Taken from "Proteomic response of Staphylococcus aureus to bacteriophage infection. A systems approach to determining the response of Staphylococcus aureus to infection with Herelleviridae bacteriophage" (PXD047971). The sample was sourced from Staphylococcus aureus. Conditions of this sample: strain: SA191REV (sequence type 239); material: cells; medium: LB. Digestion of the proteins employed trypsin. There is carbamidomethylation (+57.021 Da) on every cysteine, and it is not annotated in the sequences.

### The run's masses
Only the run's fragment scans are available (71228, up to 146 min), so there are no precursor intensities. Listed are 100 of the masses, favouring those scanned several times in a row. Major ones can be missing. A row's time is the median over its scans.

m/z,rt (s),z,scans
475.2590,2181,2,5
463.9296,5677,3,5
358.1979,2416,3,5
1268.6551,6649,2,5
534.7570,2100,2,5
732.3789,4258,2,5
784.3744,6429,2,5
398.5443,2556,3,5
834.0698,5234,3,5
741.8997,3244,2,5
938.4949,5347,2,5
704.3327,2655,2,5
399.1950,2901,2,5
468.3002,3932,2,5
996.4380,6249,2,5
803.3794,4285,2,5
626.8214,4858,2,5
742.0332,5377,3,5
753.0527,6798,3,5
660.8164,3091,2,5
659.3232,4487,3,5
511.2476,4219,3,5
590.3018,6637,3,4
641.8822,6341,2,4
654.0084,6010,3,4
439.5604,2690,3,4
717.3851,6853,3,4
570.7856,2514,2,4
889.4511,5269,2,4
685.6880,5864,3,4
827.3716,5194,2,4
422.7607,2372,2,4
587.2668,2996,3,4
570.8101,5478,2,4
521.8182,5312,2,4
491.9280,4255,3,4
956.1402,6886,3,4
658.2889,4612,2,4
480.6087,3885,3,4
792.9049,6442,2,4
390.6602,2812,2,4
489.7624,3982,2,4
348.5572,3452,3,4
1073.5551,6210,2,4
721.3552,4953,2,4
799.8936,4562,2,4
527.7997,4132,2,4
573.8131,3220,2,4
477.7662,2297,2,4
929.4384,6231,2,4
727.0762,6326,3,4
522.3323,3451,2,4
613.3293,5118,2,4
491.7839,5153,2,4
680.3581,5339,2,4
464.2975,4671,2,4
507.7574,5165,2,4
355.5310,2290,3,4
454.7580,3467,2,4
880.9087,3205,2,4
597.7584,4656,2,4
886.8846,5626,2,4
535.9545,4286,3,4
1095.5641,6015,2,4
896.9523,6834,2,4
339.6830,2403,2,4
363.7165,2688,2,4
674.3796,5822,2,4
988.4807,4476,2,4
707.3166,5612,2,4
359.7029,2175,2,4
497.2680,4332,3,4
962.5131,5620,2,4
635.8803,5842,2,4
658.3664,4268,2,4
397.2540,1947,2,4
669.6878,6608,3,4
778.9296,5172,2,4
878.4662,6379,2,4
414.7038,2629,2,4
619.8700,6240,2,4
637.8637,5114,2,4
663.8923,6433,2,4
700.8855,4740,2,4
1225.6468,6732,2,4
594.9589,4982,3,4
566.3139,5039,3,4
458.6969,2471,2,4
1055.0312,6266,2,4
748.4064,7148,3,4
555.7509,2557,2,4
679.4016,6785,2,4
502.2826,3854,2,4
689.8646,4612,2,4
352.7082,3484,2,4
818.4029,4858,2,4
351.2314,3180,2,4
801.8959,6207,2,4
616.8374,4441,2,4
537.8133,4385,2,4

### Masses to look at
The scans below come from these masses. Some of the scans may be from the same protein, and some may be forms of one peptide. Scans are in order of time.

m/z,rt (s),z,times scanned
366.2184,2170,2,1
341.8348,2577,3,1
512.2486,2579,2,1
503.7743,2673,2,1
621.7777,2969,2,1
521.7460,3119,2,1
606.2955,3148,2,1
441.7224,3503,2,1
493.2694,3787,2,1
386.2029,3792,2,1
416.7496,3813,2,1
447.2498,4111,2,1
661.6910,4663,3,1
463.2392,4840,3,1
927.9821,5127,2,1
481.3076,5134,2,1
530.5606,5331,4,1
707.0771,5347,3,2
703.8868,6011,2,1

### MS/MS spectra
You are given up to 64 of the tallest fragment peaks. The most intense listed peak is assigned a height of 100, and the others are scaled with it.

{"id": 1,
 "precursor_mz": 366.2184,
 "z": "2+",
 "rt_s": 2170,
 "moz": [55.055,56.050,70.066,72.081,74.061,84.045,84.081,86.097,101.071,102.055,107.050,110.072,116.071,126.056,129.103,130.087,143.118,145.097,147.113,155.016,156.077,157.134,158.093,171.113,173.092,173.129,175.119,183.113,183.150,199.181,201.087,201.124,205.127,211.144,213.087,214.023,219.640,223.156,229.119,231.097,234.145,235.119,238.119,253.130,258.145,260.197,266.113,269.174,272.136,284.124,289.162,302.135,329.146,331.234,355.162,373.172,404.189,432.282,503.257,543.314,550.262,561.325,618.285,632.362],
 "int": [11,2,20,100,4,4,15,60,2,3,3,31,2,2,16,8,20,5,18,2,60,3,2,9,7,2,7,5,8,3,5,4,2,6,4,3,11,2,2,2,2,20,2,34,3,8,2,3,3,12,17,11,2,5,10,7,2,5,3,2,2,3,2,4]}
Annotated peaks: imm(V) (72.081); imm(L/I) (86.097); a2 (143.118); y1 (147.113); y1-H2O (129.103); imm(K-NH3) (84.081); AET-H2O internal (284.124); AET internal (302.135); b2 (171.113); y2 (260.197); y1-NH3 (130.087); AETA internal (373.172); y4 (432.282); y3 (331.234); imm(T) (74.061); imm(E-H2O) (84.045); y6 (632.362); y5 (561.325); imm(E) (102.055); y5-H2O (543.314)
Top candidate: VAETAIK 95%

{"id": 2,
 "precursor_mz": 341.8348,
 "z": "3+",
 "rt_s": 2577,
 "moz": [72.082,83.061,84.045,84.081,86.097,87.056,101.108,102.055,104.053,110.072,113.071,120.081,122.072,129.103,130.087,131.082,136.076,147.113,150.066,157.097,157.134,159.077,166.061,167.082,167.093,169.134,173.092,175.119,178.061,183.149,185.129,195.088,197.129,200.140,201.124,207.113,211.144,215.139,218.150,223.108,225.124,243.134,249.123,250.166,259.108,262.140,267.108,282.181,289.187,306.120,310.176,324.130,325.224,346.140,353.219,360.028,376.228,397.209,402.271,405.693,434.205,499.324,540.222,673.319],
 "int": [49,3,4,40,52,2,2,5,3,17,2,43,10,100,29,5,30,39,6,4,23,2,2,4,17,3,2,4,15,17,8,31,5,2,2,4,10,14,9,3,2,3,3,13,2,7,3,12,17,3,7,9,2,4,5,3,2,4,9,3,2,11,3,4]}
Annotated peaks: a2 (129.103); imm(V) (72.082); imm(F) (120.081); imm(K-NH3) (84.081); y1 (147.113); GH internal (195.088); imm(Y) (136.076); y1-NH3 (130.087); imm(H) (110.072); GH-CO internal (167.093); GHE internal (324.130); y2 (310.176); imm(E) (102.055); b2 (157.097); y3 (397.209); y5 (673.319); imm(E-H2O) (84.045); HE internal (267.108); GHE-H2O internal (306.120); y6^2 (405.693); imm(K) (101.108); y7^2 (434.205)
Top candidate: GVGHEFSYK 99%

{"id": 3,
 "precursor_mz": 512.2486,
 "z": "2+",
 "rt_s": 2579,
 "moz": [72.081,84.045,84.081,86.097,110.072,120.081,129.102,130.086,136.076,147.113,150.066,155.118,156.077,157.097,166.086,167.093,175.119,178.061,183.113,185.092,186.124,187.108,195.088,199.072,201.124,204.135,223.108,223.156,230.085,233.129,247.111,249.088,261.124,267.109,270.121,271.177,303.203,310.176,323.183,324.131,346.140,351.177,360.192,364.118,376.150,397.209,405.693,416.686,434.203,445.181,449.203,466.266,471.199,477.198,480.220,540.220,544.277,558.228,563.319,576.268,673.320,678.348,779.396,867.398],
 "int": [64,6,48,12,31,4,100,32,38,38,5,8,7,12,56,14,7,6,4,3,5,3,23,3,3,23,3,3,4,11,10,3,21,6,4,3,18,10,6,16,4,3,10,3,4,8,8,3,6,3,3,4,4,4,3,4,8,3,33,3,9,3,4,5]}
The same neutral mass as scan 2, in a different charge state and at about the same time. Recurring here: scan 2's b2, y1, y2, y3, y5, y6^2 and y7^2.
Annotated peaks: a2 (129.102); imm(V) (72.081); imm(K-NH3) (84.081); imm(Y) (136.076); y1 (147.113); y1-NH3 (130.086); imm(H) (110.072); GH internal (195.088); GHE internal (324.131); GH-CO internal (167.093); b2 (157.097); y2 (310.176); y5 (673.320); y6^2 (405.693); y3 (397.209); y4 (544.277); imm(E-H2O) (84.045); HE internal (267.109); y7^2 (434.203); a4 (323.183); y7 (867.398); a3 (186.124); GHEF internal (471.199); imm(F) (120.081); b5 (480.220); b4 (351.177)
Top candidate: GVGHEFSYK 99%

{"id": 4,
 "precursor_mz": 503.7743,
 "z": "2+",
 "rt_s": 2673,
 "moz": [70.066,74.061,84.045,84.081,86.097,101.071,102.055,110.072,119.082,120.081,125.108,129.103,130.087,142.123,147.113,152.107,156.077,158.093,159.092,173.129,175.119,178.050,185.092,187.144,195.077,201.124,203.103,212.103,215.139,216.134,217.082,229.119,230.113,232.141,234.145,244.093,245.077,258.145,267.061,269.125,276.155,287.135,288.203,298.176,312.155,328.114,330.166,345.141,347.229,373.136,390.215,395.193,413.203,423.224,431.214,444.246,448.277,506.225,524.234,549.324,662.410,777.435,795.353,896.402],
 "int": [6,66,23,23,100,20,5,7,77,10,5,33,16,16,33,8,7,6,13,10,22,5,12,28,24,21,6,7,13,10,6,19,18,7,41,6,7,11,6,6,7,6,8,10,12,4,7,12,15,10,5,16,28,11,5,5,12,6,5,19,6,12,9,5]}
Annotated peaks: imm(L/I) (86.097); a1 (74.061); y2 (234.145); y1 (147.113); y1-H2O (129.103); imm(Q-NH3) (84.045); imm(K-NH3) (84.081); imm(Q) (101.071); y5 (549.324); b2 (230.113); y1-NH3 (130.087); y3 (347.229); b3 (345.141); y7 (777.435); y4 (448.277); DIT-H2O internal (312.155); y2-H2O (216.134); b2-H2O (212.103); DIT internal (330.166); y6 (662.410); DITT internal (431.214); y8-H2O^2 (444.246); b3-NH3 (328.114)
Top candidate: TQDITTISK 99%

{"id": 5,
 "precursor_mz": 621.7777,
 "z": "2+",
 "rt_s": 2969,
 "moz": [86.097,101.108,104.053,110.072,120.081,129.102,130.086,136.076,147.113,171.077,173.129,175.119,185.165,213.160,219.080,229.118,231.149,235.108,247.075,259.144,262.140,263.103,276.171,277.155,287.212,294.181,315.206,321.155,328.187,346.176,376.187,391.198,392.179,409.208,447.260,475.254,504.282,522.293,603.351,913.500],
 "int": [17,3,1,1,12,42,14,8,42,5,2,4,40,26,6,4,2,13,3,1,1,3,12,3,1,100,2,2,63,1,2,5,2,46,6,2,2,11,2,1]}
Annotated peaks: none
Top candidate: unknown

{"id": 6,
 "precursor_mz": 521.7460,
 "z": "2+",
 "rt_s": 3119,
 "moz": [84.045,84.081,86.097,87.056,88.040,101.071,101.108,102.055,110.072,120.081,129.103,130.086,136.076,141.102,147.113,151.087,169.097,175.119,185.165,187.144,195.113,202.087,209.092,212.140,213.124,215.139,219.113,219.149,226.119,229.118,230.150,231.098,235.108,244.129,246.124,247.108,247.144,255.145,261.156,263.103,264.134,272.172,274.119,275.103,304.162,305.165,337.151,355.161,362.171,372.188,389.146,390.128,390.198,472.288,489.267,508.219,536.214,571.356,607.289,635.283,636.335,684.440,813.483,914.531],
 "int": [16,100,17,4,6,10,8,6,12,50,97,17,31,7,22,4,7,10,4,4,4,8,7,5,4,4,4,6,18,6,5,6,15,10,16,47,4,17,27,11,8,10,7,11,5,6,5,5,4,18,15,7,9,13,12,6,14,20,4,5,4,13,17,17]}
Annotated peaks: imm(K-NH3) (84.081); y1-H2O (129.103); imm(F) (120.081); imm(Y) (136.076); y2 (261.156); y1 (147.113); y3-H2O (372.188); y1-NH3 (130.086); imm(E-H2O) (84.045); b3-H2O (389.146); b4-H2O (536.214); y4 (489.267); b2-NH3 (275.103); y2-NH3 (244.129); a1 (101.071); y3 (390.198); imm(K) (101.108); a2 (264.134); b3-NH3 (390.128); b2-H2O (274.119); imm(E) (102.055); imm(D) (88.040); b5-H2O (635.283); y5 (636.335); DFV internal (362.171); imm(N) (87.056)
Top candidate: QYDFVENK 99%

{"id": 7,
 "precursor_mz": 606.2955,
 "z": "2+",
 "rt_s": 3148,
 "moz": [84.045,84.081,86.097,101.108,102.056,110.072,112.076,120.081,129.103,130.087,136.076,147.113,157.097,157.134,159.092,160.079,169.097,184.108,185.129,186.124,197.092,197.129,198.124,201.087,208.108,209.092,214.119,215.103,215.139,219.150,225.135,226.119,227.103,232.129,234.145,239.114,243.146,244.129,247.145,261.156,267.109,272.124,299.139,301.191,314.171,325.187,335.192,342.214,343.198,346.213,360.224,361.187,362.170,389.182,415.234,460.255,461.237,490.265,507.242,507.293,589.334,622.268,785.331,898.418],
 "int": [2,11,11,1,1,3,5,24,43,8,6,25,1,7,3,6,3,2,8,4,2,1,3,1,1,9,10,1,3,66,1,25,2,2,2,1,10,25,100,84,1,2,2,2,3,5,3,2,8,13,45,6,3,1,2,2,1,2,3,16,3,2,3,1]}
Annotated peaks: y1-H2O (129.103); y1 (147.113); imm(K-NH3) (84.081); imm(L/I) (86.097); y1-NH3 (130.087); b2 (185.129); a2 (157.134); imm(Y) (136.076); y7 (785.331); b3 (314.171); y5 (507.242); y3 (335.192); y6 (622.268); y2 (234.145); imm(E-H2O) (84.045); imm(E) (102.056); imm(K) (101.108); y8 (898.418)
Top candidate: LAEIYDGDTSK 90%

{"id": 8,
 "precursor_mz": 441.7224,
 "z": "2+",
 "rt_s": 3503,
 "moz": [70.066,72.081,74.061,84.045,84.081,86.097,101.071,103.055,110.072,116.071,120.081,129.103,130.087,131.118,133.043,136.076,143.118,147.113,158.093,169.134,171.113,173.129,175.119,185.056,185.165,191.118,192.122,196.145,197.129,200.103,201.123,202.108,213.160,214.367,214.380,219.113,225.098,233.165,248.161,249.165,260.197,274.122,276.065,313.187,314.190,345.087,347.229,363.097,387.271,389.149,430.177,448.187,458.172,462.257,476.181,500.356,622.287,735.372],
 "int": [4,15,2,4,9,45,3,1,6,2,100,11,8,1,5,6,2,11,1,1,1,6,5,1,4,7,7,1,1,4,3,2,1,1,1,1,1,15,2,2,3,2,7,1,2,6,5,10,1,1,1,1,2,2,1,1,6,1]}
Annotated peaks: imm(F) (120.081); imm(L/I) (86.097); a2 (233.165); y1 (147.113); y1-H2O (129.103); CDS internal (363.097); imm(K-NH3) (84.081); y1-NH3 (130.087); CD internal (276.065); y5 (622.287); SL-CO internal (173.129); CDS-H2O internal (345.087); y3 (347.229); imm(C(cam)) (133.043); y2 (260.197); SL internal (201.123); y4 (462.257); LC internal (274.122); LCD internal (389.149); LCDS internal (476.181); y6 (735.372)
Top candidate: FLCDSLK 99%

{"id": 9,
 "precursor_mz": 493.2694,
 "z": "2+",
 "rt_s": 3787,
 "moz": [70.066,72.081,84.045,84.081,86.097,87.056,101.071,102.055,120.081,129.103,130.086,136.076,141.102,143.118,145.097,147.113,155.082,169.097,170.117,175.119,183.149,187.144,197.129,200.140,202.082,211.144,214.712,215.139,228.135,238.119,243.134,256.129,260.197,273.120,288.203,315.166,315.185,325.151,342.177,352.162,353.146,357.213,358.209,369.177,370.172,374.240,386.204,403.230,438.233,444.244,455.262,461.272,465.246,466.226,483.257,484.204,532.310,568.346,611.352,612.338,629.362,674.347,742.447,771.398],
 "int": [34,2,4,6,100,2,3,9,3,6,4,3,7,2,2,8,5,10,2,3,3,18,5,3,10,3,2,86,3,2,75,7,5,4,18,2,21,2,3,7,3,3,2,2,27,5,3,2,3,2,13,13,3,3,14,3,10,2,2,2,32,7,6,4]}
Annotated peaks: imm(L/I) (86.097); b2 (215.139); imm(P) (70.066); a2 (187.144); y2 (288.203); y6 (674.347); PG internal (155.082); b2-H2O (197.129); y7 (771.398); y1 (175.119); y7^2 (386.204); IP-CO internal (183.149); PGVDD internal (484.204); IP internal (211.144); PGVD internal (369.177); imm(V) (72.081); y3 (403.230)
Top candidate: TIPGVDDIR 99%
Probable second peptide in the scan: LELPASNIK (2+, m/z 492.79): y1 (147.113); b2 (243.134); y2 (260.197); y3 (374.240); y4 (461.272); y5 (532.310); y6 (629.362); y7 (742.447)

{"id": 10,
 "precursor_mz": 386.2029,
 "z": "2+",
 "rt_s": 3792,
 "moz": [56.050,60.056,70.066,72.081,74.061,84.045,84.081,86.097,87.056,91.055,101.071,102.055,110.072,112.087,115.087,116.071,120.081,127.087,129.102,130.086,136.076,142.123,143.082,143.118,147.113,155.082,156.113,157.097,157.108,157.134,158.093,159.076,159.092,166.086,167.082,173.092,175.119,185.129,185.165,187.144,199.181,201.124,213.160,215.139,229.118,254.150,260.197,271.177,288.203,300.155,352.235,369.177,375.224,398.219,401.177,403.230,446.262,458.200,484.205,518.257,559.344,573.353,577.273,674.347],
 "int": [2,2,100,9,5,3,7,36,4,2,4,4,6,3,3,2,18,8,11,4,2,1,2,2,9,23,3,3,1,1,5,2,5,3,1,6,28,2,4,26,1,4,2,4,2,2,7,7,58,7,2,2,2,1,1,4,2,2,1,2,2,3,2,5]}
Relative to scan 9, this peptide measures about 214.13 Da lighter. Shared peaks include scan 9's y1, y2, y3 and y6.
Annotated peaks: imm(P) (70.066); y2 (288.203); imm(L/I) (86.097); y1 (175.119); b2 (155.082); GV-CO internal (129.102); imm(V) (72.081); a2 (127.087); y2-NH3 (271.177); y1-NH3 (158.093); y6 (674.347); DI-CO internal (201.124); y3 (403.230); GV internal (157.097); imm(R-NH3) (112.087); b3 (254.150); b4 (369.177); y4 (518.257); DI internal (229.118); b5 (484.205); y1-H2O (157.108)
Top candidate: PGVDDIR 99%

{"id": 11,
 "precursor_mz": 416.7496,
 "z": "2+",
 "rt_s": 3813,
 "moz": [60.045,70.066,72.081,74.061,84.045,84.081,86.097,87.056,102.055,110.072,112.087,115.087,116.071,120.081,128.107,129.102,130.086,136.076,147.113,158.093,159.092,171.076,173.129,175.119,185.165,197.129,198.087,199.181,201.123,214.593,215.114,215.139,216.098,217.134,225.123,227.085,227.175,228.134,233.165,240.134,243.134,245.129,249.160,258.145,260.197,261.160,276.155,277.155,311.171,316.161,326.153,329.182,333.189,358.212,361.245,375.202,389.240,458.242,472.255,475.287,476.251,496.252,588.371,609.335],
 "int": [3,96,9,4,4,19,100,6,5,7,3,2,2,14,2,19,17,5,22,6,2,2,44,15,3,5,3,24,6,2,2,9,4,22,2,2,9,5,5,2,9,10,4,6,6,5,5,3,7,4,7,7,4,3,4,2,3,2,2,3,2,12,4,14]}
Annotated peaks: imm(L/I) (86.097); imm(P) (70.066); y1 (147.113); a2 (217.134); y1-H2O (129.102); imm(K-NH3) (84.081); y1-NH3 (130.086); imm(F) (120.081); b2 (245.129); TL internal (215.139); LNT-H2O internal (311.171); LNT internal (329.182); imm(N) (87.056); y2 (260.197); FL-CO internal (233.165); LN internal (228.134); TL-H2O internal (197.129); FL internal (261.160); imm(T) (74.061); NT internal (216.098); y3 (361.245); y5 (588.371); NT-H2O internal (198.087); y4 (475.287); b3 (358.212); b4 (472.255); FLNT internal (476.251); FLN internal (375.202)
Top candidate: PFLNTLK 65%

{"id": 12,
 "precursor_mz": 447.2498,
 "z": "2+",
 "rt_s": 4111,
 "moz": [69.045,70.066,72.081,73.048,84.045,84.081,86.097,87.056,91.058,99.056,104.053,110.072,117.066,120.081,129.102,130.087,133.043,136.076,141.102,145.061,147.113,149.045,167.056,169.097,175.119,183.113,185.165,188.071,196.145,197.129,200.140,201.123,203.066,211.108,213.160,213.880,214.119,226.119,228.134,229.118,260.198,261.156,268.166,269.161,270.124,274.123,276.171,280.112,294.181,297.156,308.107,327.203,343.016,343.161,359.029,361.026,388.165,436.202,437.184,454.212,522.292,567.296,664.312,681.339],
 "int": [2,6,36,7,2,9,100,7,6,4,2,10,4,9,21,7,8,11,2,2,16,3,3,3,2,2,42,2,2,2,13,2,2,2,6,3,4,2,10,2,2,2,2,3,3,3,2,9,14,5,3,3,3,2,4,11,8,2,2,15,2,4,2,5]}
Annotated peaks: imm(L/I) (86.097); a2 (185.165); imm(V) (72.081); y1-H2O (129.102); y1 (147.113); y3 (454.212); y2 (294.181); NI-CO internal (200.140); NI internal (228.134); CF-CO internal (280.112); imm(F) (120.081); imm(K-NH3) (84.081); imm(C(cam)) (133.043); NIC internal (388.165); y1-NH3 (130.087); imm(N) (87.056); b2 (213.160); y5 (681.339); VN internal (214.119); y4 (567.296); IC internal (274.123); CF internal (308.107); b3 (327.203); y2-H2O (276.171); y3-H2O (436.202); y5-NH3 (664.312); y3-NH3 (437.184)
Top candidate: LVNICFK 99%

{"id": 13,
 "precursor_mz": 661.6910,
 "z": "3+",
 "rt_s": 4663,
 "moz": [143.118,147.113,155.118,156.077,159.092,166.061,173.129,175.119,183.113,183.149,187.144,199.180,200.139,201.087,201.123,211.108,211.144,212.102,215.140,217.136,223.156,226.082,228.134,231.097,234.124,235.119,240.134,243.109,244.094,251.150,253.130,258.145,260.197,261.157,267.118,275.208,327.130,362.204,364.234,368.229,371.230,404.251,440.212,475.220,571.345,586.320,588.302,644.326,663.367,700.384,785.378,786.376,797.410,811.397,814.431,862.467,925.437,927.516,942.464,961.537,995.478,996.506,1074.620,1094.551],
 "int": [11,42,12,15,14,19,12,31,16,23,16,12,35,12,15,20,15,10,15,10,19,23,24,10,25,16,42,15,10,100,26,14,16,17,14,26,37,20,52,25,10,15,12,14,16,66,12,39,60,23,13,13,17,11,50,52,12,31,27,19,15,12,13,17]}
Annotated peaks: y5 (586.320); b7 (814.431); y1 (147.113); PND internal (327.130); b8 (927.516); y8 (942.464); b6 (700.384); b7-NH3 (797.410); y2 (260.197); b5 (571.345); PNDL internal (440.212); y8-NH3 (925.437); y7-NH3 (811.397); b3 (371.230)
Top candidate: KIESIENIINQNPNDLK at M+1 99%

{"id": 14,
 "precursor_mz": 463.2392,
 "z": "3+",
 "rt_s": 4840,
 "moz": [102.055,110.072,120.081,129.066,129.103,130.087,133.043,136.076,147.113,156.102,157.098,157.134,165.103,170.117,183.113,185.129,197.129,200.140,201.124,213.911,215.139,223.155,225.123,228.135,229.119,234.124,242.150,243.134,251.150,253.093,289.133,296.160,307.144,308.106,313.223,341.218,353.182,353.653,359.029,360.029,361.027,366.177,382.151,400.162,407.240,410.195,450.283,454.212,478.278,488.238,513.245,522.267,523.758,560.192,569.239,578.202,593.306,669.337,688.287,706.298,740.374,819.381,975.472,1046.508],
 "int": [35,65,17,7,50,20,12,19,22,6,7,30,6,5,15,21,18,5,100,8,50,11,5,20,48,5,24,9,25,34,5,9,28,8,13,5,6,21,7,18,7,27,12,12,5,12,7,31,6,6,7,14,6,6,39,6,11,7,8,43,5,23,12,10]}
Annotated peaks: a2 (201.124); imm(H) (110.072); EL-CO internal (215.139); y1-H2O (129.103); b2 (229.119); y5 (706.298); y4 (569.239); imm(E) (102.055); HD internal (253.093); y3 (454.212); LA-CO internal (157.134); y2 (307.144); LHD internal (366.177); LH internal (251.150); LAG internal (242.150); y6 (819.381); y1 (147.113); LA internal (185.129); y5^2 (353.653); y1-NH3 (130.087); AGV internal (228.135); imm(F) (120.081); y8 (975.472); imm(C(cam)) (133.043); y6^2 (410.195); HDF internal (400.162); LH-CO internal (223.155); y9 (1046.508); EL internal (243.134); FC internal (308.106); y5-H2O (688.287); AG internal (129.066); GV internal (157.098); LHDF internal (513.245); HDFC internal (560.192); y8^2 (488.238); y9^2 (523.758); LAGV internal (341.218); GVLH internal (407.240); y2-H2O (289.133); EL-H2O internal (225.123)
Top candidate: VELAGVLHDFCK 99%

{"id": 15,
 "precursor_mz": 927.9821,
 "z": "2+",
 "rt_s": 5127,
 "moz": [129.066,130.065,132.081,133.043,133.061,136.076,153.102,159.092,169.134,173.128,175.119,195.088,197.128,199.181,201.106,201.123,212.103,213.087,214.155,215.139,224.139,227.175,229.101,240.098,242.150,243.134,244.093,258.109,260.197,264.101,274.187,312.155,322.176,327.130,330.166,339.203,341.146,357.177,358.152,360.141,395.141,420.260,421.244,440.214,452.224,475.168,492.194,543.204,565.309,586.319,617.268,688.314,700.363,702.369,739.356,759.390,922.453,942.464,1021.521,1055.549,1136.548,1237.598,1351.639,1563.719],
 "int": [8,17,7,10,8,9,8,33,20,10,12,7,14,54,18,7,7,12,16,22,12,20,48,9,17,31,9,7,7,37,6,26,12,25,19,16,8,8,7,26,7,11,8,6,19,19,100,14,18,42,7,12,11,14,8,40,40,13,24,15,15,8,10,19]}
Annotated peaks: y5 (586.319); b2 (243.134); b3-H2O (312.155); a2 (215.139); b3 (330.166); y9 (1055.549); y8 (942.464); y6 (700.363); y2 (260.197)
Top candidate: IESIENIINQNPNDLK at M+1 75%; or IESIEN[Deamidated]IINQNPNDLK 10%
Deamidation and a 13C precursor both add about 1 Da.

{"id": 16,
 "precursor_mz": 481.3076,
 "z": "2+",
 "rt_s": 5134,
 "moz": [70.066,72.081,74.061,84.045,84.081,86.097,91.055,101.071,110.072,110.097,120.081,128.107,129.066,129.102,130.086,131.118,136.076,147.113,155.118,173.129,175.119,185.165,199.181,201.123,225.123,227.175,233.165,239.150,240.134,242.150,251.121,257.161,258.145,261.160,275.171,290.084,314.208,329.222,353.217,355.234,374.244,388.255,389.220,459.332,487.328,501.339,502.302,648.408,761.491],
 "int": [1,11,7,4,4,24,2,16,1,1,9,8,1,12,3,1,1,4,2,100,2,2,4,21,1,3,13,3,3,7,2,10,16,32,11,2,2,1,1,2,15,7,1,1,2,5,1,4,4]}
Annotated peaks: a2 (173.129); LF internal (261.160); imm(L/I) (86.097); b2 (201.123); y2-NH3 (258.145); imm(Q) (101.071); LFL internal (374.244); LF-CO internal (233.165); y1-H2O (129.102); imm(V) (72.081); y2 (275.171); y2-H2O (257.161); imm(F) (120.081); y3 (388.255); IQ internal (242.150); a1 (74.061); y4 (501.339); y5 (648.408); imm(Q-NH3) (84.045); y1 (147.113); y6 (761.491); LI-CO internal (199.181); imm(K-NH3) (84.081); LI internal (227.175); y1-NH3 (130.086); LIQ internal (355.234); b3 (314.208); LFLI internal (487.328); FLIQ internal (502.302)
Top candidate: TVLFLIQK 99%

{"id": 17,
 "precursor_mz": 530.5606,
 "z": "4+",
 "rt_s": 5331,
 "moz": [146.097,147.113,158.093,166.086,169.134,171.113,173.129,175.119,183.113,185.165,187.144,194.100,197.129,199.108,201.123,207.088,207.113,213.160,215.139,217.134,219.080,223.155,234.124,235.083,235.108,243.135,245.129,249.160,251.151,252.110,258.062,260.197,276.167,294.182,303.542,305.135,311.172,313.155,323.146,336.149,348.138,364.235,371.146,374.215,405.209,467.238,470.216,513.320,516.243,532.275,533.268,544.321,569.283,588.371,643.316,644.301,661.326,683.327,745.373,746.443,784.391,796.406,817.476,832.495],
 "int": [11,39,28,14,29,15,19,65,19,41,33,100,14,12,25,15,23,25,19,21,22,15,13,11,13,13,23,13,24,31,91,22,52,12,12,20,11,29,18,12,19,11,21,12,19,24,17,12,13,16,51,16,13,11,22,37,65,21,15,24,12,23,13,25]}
Annotated peaks: y1 (147.113); b2 (252.110); y7 (832.495); b8^2 (467.238); b7 (796.406); y2 (260.197); b6 (683.327); b3-H2O (305.135); b3 (323.146); b4 (470.216); b5 (569.283); b2-NH3 (235.083); y5 (588.371)
Top candidate: HNAFVNIHLIKPFLNTLK 99%

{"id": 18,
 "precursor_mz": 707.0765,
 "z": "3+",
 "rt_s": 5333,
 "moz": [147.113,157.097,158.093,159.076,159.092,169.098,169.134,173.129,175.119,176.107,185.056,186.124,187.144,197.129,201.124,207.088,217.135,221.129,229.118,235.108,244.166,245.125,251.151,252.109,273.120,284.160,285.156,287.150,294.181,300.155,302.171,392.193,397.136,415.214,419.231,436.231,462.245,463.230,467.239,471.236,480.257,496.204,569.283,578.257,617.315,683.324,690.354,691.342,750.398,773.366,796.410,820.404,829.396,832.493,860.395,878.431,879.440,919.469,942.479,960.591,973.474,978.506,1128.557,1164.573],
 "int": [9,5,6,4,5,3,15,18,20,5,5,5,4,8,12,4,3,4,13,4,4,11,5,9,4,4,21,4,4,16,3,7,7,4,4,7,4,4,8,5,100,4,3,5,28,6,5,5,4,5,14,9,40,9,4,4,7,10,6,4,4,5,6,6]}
Same neutral mass as scan 17, at another charge and at about the same time. Recurring here: scan 17's b2, b5, b6, b7, b8^2, y1 and y7.
Annotated peaks: b7 (796.410); y1 (147.113); y7 (832.493); b2 (252.109); b8^2 (467.239); b6 (683.324); y8 (960.591); b5 (569.283)
Top candidate: HNAFVNIHLIKPFLNTLK 90%

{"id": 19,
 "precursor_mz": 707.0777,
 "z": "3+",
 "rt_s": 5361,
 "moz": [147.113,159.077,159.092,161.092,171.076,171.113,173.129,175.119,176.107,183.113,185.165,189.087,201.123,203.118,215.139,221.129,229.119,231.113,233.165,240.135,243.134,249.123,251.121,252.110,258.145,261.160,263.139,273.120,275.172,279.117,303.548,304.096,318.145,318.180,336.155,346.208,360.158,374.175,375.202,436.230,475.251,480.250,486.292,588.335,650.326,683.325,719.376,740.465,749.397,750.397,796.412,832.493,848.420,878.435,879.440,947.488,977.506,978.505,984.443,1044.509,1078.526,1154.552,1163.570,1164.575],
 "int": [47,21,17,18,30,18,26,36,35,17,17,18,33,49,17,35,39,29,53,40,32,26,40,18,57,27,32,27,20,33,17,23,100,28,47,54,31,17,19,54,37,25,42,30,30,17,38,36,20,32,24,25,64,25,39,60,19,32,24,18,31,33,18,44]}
The same neutral mass as scan 17, in a different charge state and at about the same time. The peaks in common include scan 17's b2, b6, b7, y1 and y7.
Annotated peaks: y1 (147.113); y7 (832.493); b7 (796.412); b2 (252.110); b6 (683.325)
Top candidate: HNAFVNIHLIKPFLNTLK 90%
Probable second peptide in the scan: STFMVEMLEAQK (2+, m/z 707.34): b2 (189.087); y2 (275.172); b3 (336.155); y3 (346.208); y4 (475.251); y5 (588.335); y6 (719.376); y7 (848.420); y8 (947.488); y9 (1078.526)

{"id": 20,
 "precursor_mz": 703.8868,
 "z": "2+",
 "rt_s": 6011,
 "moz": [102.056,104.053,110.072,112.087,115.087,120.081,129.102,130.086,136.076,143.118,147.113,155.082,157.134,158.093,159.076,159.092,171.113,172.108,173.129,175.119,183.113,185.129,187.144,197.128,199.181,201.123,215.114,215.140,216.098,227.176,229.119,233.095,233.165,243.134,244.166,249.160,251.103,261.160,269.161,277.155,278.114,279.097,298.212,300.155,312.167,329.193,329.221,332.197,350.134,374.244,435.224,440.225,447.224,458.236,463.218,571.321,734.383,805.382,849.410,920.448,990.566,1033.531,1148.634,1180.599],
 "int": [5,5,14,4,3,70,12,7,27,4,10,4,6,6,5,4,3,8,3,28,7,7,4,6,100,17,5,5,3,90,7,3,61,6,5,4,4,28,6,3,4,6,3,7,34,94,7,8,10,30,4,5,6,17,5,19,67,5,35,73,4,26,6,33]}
Annotated peaks: a2 (199.181); y3 (329.193); b2 (227.176); y8 (920.448); imm(F) (120.081); y6 (734.383); IF-CO internal (233.165); y7 (849.410); y3-NH3 (312.167); y10 (1180.599); b3 (374.244); IF internal (261.160); y1 (175.119); imm(Y) (136.076); y9 (1033.531); y5 (571.321); y4 (458.236); ADY internal (350.134); FIA internal (332.197); IA internal (185.129); IAD internal (300.155); FIAD internal (447.224); IA-CO internal (157.134); DY internal (279.097); y1-NH3 (158.093); IE internal (243.134); y2-NH3 (215.114); imm(E) (102.056); IE-CO internal (215.140); y4-H2O (440.225); IADY internal (463.218); imm(R-NH3) (112.087); YI-CO internal (249.160); DY-CO internal (251.103); PG internal (155.082); YI internal (277.155)
Top candidate: LIFIADYIEPGR 99%

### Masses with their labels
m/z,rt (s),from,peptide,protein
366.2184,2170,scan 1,VAETAIK,nadD
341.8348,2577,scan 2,GVGHEFSYK,Endoribonuclease MazF (A0A1C9ZYL8)
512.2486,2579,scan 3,GVGHEFSYK,Endoribonuclease MazF (A0A1C9ZYL8)
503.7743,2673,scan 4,TQDITTISK,Endoribonuclease MazF (A0A1C9ZYL8)
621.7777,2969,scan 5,unknown,-
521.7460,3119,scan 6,QYDFVENK,Endoribonuclease MazF (A0A1C9ZYL8)
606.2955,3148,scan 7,LAEIYDGDTSK,nadD
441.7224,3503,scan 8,FLCDSLK,Endoribonuclease MazF (A0A1C9ZYL8)
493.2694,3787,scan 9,TIPGVDDIR,nadD
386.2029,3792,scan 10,PGVDDIR,nadD
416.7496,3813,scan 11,PFLNTLK (uncertain),"Endoribonuclease MazF (A0A1C9ZYL8), if the peptide is right"
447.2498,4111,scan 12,LVNICFK,Endoribonuclease MazF (A0A1C9ZYL8)
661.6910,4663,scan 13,KIESIENIINQNPNDLK at M+1,Endoribonuclease MazF (A0A1C9ZYL8)
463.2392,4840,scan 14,VELAGVLHDFCK,nadD
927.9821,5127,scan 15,IESIENIINQNPNDLK at M+1 (uncertain),Endoribonuclease MazF (A0A1C9ZYL8)
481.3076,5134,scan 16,TVLFLIQK,nadD
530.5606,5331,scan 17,HNAFVNIHLIKPFLNTLK,Endoribonuclease MazF (A0A1C9ZYL8)
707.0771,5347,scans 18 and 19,HNAFVNIHLIKPFLNTLK,Endoribonuclease MazF (A0A1C9ZYL8)
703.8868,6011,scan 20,LIFIADYIEPGR,nadD

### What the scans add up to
- Scans 1, 7, 9, 10, 14, 16 and 20: 7 peptides of Probable nicotinate-nucleotide adenylyltransferase (nadD, A0A2X2JV03). These scans cover residues 211-240, 308-328 and 348-355 of its 380 residues.
- Scans 2, 3, 4, 6, 8, 12, 13, 15, 17, 18 and 19: 8 peptides of Endoribonuclease MazF (A0A1C9ZYL8). These scans cover residues 22-30, 58-75, 84-100, 107-113, 118-125, 138-146 and 170-176 of its 179 residues. Scan 11 may belong here too.